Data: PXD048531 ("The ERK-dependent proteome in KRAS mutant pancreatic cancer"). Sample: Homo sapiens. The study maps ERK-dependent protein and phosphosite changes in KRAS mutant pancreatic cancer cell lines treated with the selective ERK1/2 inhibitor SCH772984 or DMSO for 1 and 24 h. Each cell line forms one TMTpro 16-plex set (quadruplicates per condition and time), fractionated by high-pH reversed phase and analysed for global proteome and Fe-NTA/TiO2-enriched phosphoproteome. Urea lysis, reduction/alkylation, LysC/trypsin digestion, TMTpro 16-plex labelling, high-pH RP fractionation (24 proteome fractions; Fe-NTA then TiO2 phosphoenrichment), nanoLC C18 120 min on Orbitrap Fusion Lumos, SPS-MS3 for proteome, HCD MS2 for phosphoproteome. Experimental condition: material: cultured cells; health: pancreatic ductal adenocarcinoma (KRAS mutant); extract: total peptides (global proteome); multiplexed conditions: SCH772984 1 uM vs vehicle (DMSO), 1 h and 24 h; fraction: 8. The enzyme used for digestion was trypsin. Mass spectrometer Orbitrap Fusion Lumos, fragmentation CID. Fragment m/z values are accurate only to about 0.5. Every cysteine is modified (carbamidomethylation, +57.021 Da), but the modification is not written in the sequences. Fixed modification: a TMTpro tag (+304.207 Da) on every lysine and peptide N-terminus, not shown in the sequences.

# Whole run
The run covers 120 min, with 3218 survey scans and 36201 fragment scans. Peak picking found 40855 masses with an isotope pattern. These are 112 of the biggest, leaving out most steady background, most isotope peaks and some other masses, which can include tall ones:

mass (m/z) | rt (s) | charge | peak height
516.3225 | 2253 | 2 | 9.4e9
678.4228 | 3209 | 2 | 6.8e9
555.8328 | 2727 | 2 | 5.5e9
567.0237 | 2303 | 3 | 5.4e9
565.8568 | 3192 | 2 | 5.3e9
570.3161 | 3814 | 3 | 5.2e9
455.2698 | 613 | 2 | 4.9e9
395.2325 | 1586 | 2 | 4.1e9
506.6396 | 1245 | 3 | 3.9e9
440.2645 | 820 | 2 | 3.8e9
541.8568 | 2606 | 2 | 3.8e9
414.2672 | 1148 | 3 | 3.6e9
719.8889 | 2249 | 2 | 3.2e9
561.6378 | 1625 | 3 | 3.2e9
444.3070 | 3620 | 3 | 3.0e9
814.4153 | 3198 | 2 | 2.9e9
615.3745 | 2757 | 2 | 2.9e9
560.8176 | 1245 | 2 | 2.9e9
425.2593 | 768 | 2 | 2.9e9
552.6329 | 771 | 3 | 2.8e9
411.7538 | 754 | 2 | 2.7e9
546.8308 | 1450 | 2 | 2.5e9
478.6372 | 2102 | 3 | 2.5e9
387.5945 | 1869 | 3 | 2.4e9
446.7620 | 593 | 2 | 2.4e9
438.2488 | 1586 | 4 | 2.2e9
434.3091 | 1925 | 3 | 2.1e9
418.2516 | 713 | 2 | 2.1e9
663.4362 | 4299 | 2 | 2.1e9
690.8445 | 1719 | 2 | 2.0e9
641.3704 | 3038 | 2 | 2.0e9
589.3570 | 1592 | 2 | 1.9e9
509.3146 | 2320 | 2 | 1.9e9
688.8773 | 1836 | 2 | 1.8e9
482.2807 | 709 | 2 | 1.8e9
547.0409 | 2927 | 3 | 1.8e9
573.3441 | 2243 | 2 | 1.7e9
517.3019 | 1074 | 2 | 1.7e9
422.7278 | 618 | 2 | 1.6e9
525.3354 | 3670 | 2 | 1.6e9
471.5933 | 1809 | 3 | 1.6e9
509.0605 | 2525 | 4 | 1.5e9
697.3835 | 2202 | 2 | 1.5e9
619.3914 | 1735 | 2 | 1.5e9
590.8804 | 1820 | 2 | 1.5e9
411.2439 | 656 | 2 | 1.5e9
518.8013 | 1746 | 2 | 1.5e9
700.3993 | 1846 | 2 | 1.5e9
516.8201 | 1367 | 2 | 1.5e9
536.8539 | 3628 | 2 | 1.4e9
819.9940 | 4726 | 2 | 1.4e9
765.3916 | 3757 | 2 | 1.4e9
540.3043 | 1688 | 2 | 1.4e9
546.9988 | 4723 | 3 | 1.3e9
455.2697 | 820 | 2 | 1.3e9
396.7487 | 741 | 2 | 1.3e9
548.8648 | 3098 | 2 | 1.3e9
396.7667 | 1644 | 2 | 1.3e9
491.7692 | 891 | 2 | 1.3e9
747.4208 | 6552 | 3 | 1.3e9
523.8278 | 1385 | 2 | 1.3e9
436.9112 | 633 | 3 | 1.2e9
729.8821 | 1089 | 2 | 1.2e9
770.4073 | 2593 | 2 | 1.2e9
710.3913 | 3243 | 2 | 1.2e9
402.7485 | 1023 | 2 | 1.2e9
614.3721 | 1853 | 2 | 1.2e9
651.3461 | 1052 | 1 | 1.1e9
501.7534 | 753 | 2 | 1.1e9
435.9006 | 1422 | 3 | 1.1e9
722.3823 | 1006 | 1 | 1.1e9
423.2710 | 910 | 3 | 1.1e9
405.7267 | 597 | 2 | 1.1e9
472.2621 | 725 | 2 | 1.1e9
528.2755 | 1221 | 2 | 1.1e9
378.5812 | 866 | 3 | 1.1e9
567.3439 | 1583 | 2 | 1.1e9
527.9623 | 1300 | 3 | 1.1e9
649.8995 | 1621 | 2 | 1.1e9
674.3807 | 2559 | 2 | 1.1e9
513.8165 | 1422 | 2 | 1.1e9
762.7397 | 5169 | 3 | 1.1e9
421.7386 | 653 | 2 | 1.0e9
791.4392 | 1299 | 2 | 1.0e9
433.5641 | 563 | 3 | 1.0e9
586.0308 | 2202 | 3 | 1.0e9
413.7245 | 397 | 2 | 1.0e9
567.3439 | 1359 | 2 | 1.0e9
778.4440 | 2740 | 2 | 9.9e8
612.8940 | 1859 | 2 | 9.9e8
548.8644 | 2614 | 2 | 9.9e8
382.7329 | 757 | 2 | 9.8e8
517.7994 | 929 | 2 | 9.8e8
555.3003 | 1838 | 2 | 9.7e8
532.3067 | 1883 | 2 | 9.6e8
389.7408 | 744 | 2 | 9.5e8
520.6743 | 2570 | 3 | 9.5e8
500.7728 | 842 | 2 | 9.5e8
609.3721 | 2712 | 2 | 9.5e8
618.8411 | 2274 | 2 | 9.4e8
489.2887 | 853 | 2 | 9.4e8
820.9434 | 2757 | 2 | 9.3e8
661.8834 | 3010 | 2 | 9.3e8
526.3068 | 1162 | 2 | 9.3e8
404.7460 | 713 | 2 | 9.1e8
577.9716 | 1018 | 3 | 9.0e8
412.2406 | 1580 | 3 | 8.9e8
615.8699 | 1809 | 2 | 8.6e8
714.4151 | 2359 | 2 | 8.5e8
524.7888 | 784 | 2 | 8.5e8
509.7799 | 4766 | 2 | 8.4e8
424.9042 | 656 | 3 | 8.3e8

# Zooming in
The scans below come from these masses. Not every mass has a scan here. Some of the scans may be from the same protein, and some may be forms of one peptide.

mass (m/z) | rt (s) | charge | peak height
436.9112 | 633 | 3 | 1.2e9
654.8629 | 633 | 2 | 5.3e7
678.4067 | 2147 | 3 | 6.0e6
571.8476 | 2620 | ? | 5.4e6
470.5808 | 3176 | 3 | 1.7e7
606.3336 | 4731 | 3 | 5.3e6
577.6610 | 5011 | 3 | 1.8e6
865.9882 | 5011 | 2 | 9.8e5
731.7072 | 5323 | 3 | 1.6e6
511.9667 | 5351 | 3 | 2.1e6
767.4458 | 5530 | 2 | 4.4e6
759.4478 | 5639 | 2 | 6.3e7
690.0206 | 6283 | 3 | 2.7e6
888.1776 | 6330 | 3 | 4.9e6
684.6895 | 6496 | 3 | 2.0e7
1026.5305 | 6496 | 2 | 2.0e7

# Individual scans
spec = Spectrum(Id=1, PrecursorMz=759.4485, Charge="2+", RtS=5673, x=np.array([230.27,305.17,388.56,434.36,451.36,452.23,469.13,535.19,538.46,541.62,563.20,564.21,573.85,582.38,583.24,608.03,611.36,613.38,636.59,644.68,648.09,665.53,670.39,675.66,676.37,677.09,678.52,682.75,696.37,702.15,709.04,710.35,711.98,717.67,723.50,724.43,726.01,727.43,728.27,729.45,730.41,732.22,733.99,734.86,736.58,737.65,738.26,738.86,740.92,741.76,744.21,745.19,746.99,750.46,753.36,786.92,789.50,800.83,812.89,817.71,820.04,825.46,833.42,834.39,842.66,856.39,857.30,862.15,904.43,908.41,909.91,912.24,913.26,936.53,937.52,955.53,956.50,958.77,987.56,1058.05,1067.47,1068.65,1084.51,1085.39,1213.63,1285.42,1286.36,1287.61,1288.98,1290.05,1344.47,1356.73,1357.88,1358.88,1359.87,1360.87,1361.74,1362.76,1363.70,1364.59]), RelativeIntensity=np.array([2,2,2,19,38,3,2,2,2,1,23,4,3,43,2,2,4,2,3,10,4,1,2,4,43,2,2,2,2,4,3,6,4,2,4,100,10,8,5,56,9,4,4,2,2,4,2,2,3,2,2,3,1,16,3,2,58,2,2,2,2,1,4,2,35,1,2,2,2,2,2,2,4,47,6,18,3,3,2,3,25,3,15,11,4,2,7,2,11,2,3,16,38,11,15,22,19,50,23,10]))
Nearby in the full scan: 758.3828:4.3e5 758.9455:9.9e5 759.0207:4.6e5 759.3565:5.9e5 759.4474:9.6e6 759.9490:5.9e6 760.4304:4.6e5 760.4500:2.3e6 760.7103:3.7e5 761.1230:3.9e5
Sequences that fit:
* EELLFMK (0.99)
From: Keratin, type I cytoskeletal 18 (KRT18, P05783) (or a close relative)
Fragment matches: b(1) 434.36 | y(1) 451.36 | y(1) isotope 452.23 | b(2) 563.20 | b(2) isotope 564.21 | y(2) 582.38 | y(2) isotope 583.24 | b(3) 676.37 | y(3) 729.45 | y(3) isotope 730.41 | precursor-H2O++ 750.46 | b(4) 789.50 | y(4) 842.66 | b(5) 936.53 | b(5) isotope 937.52 | y(5) 955.53 | y(5) isotope 956.50 | b(6) 1067.47 | b(6) isotope 1068.65 | y(6) 1084.51 | y(6) isotope 1085.39

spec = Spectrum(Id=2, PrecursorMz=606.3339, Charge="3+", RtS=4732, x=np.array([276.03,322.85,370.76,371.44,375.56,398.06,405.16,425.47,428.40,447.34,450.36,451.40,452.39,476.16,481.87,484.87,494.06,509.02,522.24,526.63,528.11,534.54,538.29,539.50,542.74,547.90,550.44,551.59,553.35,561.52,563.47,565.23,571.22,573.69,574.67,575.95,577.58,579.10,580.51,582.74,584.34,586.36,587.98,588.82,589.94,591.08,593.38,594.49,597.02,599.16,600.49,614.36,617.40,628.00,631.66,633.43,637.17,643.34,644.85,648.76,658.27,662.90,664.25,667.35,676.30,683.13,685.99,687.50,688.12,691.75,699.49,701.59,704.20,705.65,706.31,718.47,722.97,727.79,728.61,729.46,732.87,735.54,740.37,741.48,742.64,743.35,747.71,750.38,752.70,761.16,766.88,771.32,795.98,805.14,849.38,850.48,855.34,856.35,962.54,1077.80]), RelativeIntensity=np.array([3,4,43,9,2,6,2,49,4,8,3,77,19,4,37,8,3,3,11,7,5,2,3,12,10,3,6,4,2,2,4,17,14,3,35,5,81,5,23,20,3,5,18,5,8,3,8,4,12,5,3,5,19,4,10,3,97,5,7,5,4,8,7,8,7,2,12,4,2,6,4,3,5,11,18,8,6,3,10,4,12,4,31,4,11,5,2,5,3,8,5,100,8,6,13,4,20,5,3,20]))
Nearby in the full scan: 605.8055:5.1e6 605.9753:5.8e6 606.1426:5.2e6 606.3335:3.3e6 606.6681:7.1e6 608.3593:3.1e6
Sequences that fit:
* TTWGVLDPPVGNTR (0.90)
From: Serine/threonine-protein phosphatase 6 regulatory subunit 3 (PPP6R3, Q5H9R7)
Fragment matches: y(2) 276.03 | y(7)++ 370.76 | b(5)++ 425.47 | y(4) 447.34 | b(6)++ 481.87 | y(9)++ 484.87 | b(7)++ 539.50 | b(8)++ 587.98 | y(6) 643.34 | b(10)++ 685.99 | y(13)++ 706.31 | y(7) 740.37 | y(7) isotope 741.48 | b(4) 750.38 | b(12)++ 771.32 | b(5) 849.38 | b(5) isotope 850.48 | y(8) 855.34 | y(8) isotope 856.35 | b(6) 962.54

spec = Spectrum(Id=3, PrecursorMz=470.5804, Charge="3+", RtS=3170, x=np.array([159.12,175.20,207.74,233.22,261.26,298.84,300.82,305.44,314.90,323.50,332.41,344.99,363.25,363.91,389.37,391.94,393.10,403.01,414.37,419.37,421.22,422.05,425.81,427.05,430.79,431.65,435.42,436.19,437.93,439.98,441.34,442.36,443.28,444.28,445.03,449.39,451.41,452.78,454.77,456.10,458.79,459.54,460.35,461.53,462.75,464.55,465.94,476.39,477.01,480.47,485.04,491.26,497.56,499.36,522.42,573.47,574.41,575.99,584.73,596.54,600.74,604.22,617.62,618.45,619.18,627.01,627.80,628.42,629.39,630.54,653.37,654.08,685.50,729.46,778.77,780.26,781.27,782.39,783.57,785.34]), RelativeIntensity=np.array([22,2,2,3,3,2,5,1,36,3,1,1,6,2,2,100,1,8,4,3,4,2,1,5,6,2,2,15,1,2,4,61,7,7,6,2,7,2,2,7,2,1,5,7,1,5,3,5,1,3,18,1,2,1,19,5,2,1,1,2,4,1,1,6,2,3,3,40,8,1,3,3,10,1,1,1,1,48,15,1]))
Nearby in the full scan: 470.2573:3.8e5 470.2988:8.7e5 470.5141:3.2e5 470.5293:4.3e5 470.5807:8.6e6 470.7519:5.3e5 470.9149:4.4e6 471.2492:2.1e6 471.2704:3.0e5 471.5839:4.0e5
Sequences that fit: no reliable match

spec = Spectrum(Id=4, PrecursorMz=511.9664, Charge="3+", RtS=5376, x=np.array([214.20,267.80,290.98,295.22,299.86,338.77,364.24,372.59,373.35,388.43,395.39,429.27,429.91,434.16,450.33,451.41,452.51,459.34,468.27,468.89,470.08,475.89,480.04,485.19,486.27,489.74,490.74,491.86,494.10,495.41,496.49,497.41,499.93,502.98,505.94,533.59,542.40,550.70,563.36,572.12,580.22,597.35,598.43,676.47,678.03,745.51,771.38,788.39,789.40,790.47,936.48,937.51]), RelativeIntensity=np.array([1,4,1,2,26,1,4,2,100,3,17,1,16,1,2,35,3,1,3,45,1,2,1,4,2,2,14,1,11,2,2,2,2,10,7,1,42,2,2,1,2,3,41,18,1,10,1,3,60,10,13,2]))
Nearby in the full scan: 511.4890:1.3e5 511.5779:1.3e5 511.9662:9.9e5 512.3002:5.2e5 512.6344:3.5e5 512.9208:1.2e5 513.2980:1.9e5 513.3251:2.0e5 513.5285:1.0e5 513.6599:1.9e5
Against scan 1, this peptide measures about 15.99 Da heavier. Recurring here: scan 1's b(3), b(4), b(5) and y(1). Shifted by that mass: scan 1's y(2) to 598.43, y(3) to 745.51.
Sequences that fit:
* EELLFM[Oxidation]K (0.99)
From: Keratin, type I cytoskeletal 18 (KRT18, P05783) (or a close relative)
Fragment matches: y(2)++ 299.86 | y(3)++ 373.35 | b(4)++ 395.39 | y(4)++ 429.91 | y(1) 451.41 | y(1) isotope 452.51 | b(5)++ 468.89 | b(6)++ 542.40 | y(2) 598.43 | b(3) 676.47 | y(3) 745.51 | b(4) 789.40 | b(4) isotope 790.47 | b(5) 936.48 | b(5) isotope 937.51

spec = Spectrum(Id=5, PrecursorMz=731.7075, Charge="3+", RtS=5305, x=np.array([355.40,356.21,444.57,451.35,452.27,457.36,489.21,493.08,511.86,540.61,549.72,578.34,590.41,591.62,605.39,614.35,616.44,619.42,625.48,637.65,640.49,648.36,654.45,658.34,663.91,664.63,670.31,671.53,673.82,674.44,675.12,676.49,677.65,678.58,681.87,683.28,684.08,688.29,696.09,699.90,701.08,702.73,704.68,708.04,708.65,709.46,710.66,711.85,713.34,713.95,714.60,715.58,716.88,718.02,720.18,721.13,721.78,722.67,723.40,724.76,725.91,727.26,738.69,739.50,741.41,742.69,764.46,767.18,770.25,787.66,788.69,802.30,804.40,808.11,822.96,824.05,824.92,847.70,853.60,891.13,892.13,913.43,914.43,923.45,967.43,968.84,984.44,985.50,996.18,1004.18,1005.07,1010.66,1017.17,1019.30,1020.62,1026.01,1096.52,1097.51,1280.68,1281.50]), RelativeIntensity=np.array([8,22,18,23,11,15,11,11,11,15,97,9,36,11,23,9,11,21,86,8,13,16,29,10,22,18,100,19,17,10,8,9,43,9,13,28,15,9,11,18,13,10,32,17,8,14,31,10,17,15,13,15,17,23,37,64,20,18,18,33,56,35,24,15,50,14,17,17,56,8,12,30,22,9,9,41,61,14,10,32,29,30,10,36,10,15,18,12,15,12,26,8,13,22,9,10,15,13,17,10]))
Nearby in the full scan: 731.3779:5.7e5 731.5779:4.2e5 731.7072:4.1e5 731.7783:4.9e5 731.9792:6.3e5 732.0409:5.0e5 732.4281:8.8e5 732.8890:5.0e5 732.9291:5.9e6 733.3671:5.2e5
Sequences that fit:
* SWYPEELAWHTNLSR (0.99)
From: RNA cytosine C(5)-methyltransferase NSUN2 (NSUN2, Q08J23)
Fragment matches: y(6)-H2O++ 355.40 | y(7)++ 457.36 | y(4) 489.21 | y(8)++ 493.08 | y(9)++ 549.72 | b(2) 578.34 | y(5) 590.41 | a(3) 713.34 | b(3)-H2O 723.40 | precursor-H2O+++ 725.91 | y(6) or y(12)++ 727.26 | b(3) 741.41 | b(10)++ 802.30 | y(7) 913.43 | y(7) isotope 914.43 | b(5) 967.43 | y(8) 984.44 | y(8) isotope 985.50 | b(6) 1096.52 | b(8) 1280.68 | b(8) isotope 1281.50

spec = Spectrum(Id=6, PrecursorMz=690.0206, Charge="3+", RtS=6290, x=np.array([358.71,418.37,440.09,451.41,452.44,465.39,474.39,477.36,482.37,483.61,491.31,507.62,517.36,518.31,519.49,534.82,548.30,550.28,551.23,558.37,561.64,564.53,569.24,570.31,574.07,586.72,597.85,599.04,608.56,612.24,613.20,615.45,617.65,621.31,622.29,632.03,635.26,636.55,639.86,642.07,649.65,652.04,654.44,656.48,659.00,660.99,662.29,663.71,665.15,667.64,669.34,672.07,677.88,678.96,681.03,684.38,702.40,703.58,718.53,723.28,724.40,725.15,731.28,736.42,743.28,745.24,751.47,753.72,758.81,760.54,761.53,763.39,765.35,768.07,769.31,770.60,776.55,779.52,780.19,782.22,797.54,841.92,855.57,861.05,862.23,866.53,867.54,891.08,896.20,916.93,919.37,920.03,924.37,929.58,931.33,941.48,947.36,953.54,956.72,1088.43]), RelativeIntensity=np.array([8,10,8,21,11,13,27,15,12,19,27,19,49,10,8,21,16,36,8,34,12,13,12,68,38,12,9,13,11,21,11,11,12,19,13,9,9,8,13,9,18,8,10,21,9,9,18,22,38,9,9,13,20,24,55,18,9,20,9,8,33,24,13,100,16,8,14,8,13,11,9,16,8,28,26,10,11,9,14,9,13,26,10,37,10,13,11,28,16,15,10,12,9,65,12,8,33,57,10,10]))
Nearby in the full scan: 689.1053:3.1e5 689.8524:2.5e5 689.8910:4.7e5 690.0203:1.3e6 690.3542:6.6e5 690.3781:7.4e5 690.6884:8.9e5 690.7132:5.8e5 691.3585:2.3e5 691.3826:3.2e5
Sequences that fit:
* IVPEGEWGQFM[Oxidation]DALR (0.99)
From: RNA cytosine C(5)-methyltransferase NSUN2 (NSUN2, Q08J23)
Fragment matches: b(1) 418.37 | y(4) 474.39 | y(8)++ 477.36 | b(2) 517.36 | b(2) isotope 518.31 | b(7)++ 558.37 | y(9)++ 570.31 | y(5) 621.31 | b(10)++ 724.40 | y(13)++ 776.55 | b(12)++ 855.57 | b(13)++ 891.08 | b(6) 929.58 | b(14)++ 947.36 | y(8) 953.54

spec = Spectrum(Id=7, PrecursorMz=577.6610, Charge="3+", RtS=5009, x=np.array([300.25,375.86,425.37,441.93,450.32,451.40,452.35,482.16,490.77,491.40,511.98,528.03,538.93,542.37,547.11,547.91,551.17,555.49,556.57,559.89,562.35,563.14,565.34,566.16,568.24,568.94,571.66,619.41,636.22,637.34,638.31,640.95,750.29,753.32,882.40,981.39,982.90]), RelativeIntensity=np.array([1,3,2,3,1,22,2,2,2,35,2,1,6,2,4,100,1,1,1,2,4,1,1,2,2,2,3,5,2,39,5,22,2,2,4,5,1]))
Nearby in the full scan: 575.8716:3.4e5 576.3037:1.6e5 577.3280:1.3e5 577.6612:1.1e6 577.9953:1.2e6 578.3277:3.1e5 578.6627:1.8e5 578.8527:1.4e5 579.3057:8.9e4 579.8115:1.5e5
Sequences that fit:
* M[Oxidation]MGLEVLGEK (0.75)
* MM[Oxidation]GLEVLGEK (0.20)
From: RNA cytosine C(5)-methyltransferase NSUN2 (NSUN2, Q08J23)
Fragment matches (best match): y(4)++ 375.86 | b(5)++ 441.93 | y(1) 451.40 | y(1) isotope 452.35 | b(6)-H2O++ 482.16 | b(6)++ 491.40 | b(7)-H2O++ 538.93 | b(7)++ 547.91 | y(2)-H2O 562.35 | precursor-H2O+++ 571.66 | y(3)-H2O 619.41 | y(3) 637.34 | y(3) isotope 638.31 | b(9)++ 640.95 | y(4) 750.29 | b(4) 753.32 | b(5) 882.40 | b(6) 981.39

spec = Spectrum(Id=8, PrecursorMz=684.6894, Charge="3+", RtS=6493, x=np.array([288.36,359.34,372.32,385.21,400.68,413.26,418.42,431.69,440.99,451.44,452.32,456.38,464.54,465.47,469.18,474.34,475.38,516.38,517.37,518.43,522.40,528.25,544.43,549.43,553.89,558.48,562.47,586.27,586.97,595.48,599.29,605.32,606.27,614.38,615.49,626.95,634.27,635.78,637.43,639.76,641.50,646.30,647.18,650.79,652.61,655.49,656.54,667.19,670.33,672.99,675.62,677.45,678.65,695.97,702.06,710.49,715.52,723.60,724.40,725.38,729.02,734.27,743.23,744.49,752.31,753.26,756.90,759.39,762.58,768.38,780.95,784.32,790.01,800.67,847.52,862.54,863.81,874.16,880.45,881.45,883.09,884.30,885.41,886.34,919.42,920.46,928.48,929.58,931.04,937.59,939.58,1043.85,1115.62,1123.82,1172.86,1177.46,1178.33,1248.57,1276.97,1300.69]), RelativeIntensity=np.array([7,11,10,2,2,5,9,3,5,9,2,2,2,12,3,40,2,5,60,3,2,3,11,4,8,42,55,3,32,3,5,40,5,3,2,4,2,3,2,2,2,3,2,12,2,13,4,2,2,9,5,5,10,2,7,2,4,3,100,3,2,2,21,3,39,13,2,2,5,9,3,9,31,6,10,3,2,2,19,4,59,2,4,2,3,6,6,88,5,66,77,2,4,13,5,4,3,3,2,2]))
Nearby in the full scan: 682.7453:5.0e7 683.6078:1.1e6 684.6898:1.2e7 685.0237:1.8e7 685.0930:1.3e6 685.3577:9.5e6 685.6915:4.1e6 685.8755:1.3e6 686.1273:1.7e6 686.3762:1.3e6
Compared with scan 6, the neutral mass is about 15.99 Da lighter. Shared peaks include that scan's b(1), b(2), b(6), b(7)++, b(10)++ and y(4). Shifted by that mass, divided by the ion's charge: that scan's b(12)++ to 847.52, b(13)++ to 883.09, b(14)++ to 939.58, y(5) to 605.32, y(8) to 937.59.
Sequences that fit:
* IVPEGEWGQFMDALR (0.99)
From: RNA cytosine C(5)-methyltransferase NSUN2 (NSUN2, Q08J23)
Fragment matches: y(2) 288.36 | y(3) 359.34 | b(4)++ 372.32 | b(1) 418.42 | y(7)++ 440.99 | b(6)++ 465.47 | y(4) 474.34 | y(4) isotope 475.38 | b(2) 517.37 | b(2) isotope 518.43 | b(7)++ 558.48 | y(9)++ 562.47 | b(8)++ 586.97 | y(5) 605.32 | y(5) isotope 606.27 | b(3) 614.38 | y(10)++ 626.95 | b(9)++ 650.79 | y(11)++ 655.49 | precursor-H2O+++ 678.65 | b(10)++ 724.40 | y(6) 752.31 | y(6) isotope 753.26 | y(13)++ 768.38 | b(11)++ 790.01 | b(5) 800.67 | b(12)++ 847.52 | y(7) 880.45 | y(7) isotope 881.45 | b(13)++ 883.09 | b(6) 929.58 | y(8) 937.59 | b(14)++ 939.58 | b(7) 1115.62 | b(9) 1300.69

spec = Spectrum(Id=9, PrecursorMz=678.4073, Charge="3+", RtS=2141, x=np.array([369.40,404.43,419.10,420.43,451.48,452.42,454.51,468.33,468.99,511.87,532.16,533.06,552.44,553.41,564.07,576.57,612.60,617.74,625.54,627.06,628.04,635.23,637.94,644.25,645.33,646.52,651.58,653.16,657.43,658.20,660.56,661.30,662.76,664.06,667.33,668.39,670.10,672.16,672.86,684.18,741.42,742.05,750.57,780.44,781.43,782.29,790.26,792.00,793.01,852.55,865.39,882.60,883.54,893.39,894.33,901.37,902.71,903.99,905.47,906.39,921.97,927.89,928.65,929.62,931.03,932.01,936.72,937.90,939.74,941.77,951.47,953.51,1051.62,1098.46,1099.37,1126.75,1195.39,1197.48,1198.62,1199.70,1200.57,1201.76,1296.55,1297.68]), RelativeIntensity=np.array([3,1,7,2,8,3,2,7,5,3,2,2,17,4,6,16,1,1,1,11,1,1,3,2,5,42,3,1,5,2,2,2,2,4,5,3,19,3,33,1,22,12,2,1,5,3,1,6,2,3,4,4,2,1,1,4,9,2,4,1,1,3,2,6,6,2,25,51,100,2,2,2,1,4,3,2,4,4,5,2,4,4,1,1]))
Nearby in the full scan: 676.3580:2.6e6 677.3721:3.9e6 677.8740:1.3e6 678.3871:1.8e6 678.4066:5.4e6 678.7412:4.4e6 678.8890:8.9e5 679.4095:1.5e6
Sequences that fit:
* KVVSETNDTK (0.99)
From: Keratin, type I cytoskeletal 18 (KRT18, P05783) (or a close relative)
Fragment matches: b(1)++ 369.40 | y(1) 451.48 | y(1) isotope 452.42 | b(4)++ 511.87 | y(2) 552.44 | y(2) isotope 553.41 | b(5)++ 576.57 | b(6)++ 627.06 | y(3) 667.33 | precursor-H2O+++ 672.86 | b(8)++ 741.42 | y(4) 781.43 | b(9)++ 792.00 | y(5) 882.60 | y(5) isotope 883.54 | y(7) 1098.46 | y(7) isotope 1099.37

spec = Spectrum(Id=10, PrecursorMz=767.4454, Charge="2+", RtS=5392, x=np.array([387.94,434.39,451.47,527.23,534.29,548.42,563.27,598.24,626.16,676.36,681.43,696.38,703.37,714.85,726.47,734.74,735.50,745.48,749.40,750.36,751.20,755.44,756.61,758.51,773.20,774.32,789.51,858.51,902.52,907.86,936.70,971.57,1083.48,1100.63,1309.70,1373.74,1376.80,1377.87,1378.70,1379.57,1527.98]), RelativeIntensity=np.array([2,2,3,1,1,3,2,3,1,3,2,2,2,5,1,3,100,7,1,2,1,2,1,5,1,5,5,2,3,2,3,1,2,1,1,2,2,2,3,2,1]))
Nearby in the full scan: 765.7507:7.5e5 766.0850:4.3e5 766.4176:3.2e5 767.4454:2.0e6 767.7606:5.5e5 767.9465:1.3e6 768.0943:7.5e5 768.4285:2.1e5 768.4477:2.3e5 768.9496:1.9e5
Same neutral mass as scan 4, in a different charge state and at about the same time. Shared peaks include scan 4's b(3), b(4), b(5), y(1), y(2) and y(3).
Sequences that fit:
* EELLFM[Oxidation]K (0.99)
From: Keratin, type I cytoskeletal 18 (KRT18, P05783) (or a close relative)
Fragment matches: y(1) 451.47 | y(2) 598.24 | b(3) 676.36 | y(3) 745.48 | precursor-H2O++ 758.51 | b(4) 789.51 | y(4) 858.51 | b(5) 936.70

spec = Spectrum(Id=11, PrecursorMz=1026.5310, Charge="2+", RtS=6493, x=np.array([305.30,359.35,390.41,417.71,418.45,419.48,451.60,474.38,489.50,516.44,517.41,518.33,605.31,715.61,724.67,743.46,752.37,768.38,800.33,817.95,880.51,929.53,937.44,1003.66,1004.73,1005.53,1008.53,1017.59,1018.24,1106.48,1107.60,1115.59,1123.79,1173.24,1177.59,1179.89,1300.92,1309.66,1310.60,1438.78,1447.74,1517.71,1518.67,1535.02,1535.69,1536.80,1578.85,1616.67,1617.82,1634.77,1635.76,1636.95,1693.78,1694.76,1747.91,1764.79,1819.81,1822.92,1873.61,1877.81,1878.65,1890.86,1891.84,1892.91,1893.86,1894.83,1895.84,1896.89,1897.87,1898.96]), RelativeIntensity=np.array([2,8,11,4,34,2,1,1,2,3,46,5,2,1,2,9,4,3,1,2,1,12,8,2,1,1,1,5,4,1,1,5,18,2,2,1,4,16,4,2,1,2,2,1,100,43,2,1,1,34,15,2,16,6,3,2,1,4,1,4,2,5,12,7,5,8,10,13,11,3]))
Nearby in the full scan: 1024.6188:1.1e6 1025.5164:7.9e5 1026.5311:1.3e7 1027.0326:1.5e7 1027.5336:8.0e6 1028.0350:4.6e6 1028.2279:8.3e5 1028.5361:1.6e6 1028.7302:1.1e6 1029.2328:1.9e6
Same neutral mass as scan 8, in a different charge state and at about the same time. Recurring here: that scan's b(2), b(6), b(7), y(3), y(5), y(6), y(8) and y(13)++.
Sequences that fit:
* IVPEGEWGQFMDALR (0.99)
From: RNA cytosine C(5)-methyltransferase NSUN2 (NSUN2, Q08J23)
Fragment matches: y(3) 359.35 | a(1) 390.41 | b(1) 418.45 | b(1) isotope 419.48 | a(2) 489.50 | b(2) 517.41 | b(2) isotope 518.33 | y(5) 605.31 | b(4) 743.46 | y(6) 752.37 | y(13)++ 768.38 | y(14)++ 817.95 | b(6) 929.53 | y(8) 937.44 | precursor-H2O++ 1017.59 | b(7) 1115.59 | y(11) 1309.66 | y(11) isotope 1310.60 | b(10) 1447.74 | y(13)-H2O 1517.71 | y(13) 1535.69 | y(13) isotope 1536.80 | b(11) 1578.85 | y(14) 1634.77 | y(14) isotope 1635.76 | b(12) 1693.78 | b(12) isotope 1694.76 | b(13)-NH3 1747.91 | b(14) 1877.81 | b(14) isotope 1878.65

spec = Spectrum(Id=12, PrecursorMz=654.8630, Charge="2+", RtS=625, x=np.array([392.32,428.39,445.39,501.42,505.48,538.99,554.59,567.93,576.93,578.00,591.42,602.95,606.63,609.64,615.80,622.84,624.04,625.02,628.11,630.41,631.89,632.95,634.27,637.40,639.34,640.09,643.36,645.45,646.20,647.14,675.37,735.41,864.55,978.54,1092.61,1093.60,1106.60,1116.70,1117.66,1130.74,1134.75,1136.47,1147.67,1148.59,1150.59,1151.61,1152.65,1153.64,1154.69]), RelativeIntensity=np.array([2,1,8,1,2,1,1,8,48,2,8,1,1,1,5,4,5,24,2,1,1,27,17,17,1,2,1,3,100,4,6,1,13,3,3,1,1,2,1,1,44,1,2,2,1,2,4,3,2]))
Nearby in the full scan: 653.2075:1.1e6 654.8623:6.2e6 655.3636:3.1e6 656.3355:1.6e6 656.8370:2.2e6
Sequences that fit:
* SLETENRR (0.99)
From: Keratin, type I cytoskeletal 18 (KRT18, P05783) (or a close relative)
Fragment matches: y(3) 445.39 | b(2) 505.48 | b(7)++ 567.93 | b(3) 634.27 | precursor-H2O++ 646.20 | y(5) 675.37 | b(5) 864.55 | b(6) 978.54 | b(7) 1134.75

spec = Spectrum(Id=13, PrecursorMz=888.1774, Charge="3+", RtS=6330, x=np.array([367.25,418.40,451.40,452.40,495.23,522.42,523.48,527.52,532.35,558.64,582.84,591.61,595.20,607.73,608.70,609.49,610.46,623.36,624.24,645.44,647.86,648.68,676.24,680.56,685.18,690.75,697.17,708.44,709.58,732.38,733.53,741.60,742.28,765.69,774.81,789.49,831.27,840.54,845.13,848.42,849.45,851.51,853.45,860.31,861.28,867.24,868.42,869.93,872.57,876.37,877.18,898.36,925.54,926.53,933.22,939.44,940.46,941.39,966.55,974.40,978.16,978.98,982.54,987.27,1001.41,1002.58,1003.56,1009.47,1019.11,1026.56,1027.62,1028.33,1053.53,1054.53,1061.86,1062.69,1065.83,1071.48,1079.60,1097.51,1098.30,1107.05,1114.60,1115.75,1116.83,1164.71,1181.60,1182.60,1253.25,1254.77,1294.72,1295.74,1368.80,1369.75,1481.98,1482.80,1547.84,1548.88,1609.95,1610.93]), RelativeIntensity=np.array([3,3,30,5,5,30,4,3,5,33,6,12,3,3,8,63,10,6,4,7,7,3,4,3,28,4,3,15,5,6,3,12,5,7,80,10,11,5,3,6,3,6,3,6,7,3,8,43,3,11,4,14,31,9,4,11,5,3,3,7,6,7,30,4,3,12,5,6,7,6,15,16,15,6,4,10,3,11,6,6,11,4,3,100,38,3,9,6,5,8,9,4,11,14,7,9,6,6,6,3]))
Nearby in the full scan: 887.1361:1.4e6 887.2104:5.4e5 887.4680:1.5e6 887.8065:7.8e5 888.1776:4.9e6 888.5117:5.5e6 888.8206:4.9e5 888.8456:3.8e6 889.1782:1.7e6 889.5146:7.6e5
Sequences that fit:
* LNLSGVNLPGVLQQGCVSAK (0.99)
From: Ras-associated and pleckstrin homology domains-containing protein 1 (RAPH1, Q70E73)
Fragment matches: b(1) 418.40 | y(1) 451.40 | y(1) isotope 452.40 | y(2) 522.42 | y(2) isotope 523.48 | b(2) 532.35 | b(8)++ 558.64 | y(8)++ 591.61 | y(3) 609.49 | y(3) isotope 610.46 | b(3) 645.44 | y(9)++ 647.86 | b(11)++ 685.18 | y(4) 708.44 | y(4) isotope 709.58 | b(12)++ 741.60 | y(12)++ 774.81 | b(5) 789.49 | y(13)++ 831.27 | y(5)-NH3 851.51 | y(5) 868.42 | b(14)++ 869.93 | b(15)++ 898.36 | y(6) 925.54 | y(6) isotope 926.53 | b(16)++ 978.16 | b(7) 1002.58 | b(7) isotope 1003.56 | b(17)++ 1027.62 | y(7) 1053.53 | y(7) isotope 1054.53 | b(18)++ 1071.48 | b(8) 1115.75 | b(8) isotope 1116.83 | y(8) 1181.60 | y(8) isotope 1182.60 | y(9) 1294.72 | y(9) isotope 1295.74 | b(11) 1368.80 | b(12) 1481.98 | y(12) 1547.84 | y(12) isotope 1548.88 | b(13) 1609.95 | b(13) isotope 1610.93

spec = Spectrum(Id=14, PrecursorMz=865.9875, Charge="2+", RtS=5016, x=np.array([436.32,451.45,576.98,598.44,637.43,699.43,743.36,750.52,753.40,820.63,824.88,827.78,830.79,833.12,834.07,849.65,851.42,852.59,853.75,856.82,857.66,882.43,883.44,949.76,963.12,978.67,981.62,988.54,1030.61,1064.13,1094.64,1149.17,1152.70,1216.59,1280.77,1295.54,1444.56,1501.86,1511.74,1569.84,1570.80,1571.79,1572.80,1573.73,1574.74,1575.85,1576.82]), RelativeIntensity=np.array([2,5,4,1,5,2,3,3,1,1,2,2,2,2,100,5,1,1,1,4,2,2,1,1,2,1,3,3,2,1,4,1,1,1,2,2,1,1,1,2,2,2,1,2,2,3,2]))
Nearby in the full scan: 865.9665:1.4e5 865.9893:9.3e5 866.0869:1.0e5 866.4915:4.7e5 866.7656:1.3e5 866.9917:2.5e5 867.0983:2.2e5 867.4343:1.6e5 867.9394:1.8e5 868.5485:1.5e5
Sequences that fit:
* MM[Oxidation]GLEVLGEK (0.90)
* M[Oxidation]MGLEVLGEK (0.05)
From: RNA cytosine C(5)-methyltransferase NSUN2 (NSUN2, Q08J23)
Fragment matches (best match): y(1) 451.45 | y(3) 637.43 | y(4) 750.52 | y(5) 849.65 | b(6) 981.62 | b(7) 1094.64 | b(9) 1280.77

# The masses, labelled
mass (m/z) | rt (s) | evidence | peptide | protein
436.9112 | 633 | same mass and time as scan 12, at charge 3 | SLETENRR | KRT18 (or a close relative)
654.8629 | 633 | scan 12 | SLETENRR | KRT18 (or a close relative)
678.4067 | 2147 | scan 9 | KVVSETNDTK | KRT18 (or a close relative)
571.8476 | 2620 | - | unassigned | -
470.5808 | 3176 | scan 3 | unassigned | -
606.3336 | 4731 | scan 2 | TTWGVLDPPVGNTR | PPP6R3
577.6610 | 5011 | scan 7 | M[Oxidation]MGLEVLGEK (site uncertain) | NSUN2
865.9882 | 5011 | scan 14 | MM[Oxidation]GLEVLGEK (site uncertain) | NSUN2
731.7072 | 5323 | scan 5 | SWYPEELAWHTNLSR | NSUN2
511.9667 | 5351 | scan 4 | EELLFM[Oxidation]K | KRT18 (or a close relative)
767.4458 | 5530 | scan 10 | EELLFM[Oxidation]K | KRT18 (or a close relative)
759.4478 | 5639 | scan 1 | EELLFMK | KRT18 (or a close relative)
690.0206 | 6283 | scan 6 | IVPEGEWGQFM[Oxidation]DALR | NSUN2
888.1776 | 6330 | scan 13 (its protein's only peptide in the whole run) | LNLSGVNLPGVLQQGCVSAK | RAPH1 (rests on one peptide)
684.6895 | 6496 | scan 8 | IVPEGEWGQFMDALR | NSUN2
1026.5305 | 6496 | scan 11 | IVPEGEWGQFMDALR | NSUN2

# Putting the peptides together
- Scans 1, 4, 9, 10 and 12: 3 peptides of Keratin, type I cytoskeletal 18 (KRT18, P05783). These scans cover residues 100-107, 208-214 and 417-426 of its 430 residues.
- Scans 5, 6, 7, 8, 11 and 14: 3 peptides of RNA cytosine C(5)-methyltransferase NSUN2 (NSUN2, Q08J23). These scans cover residues 57-71, 119-133 and 701-710 of its 767 residues.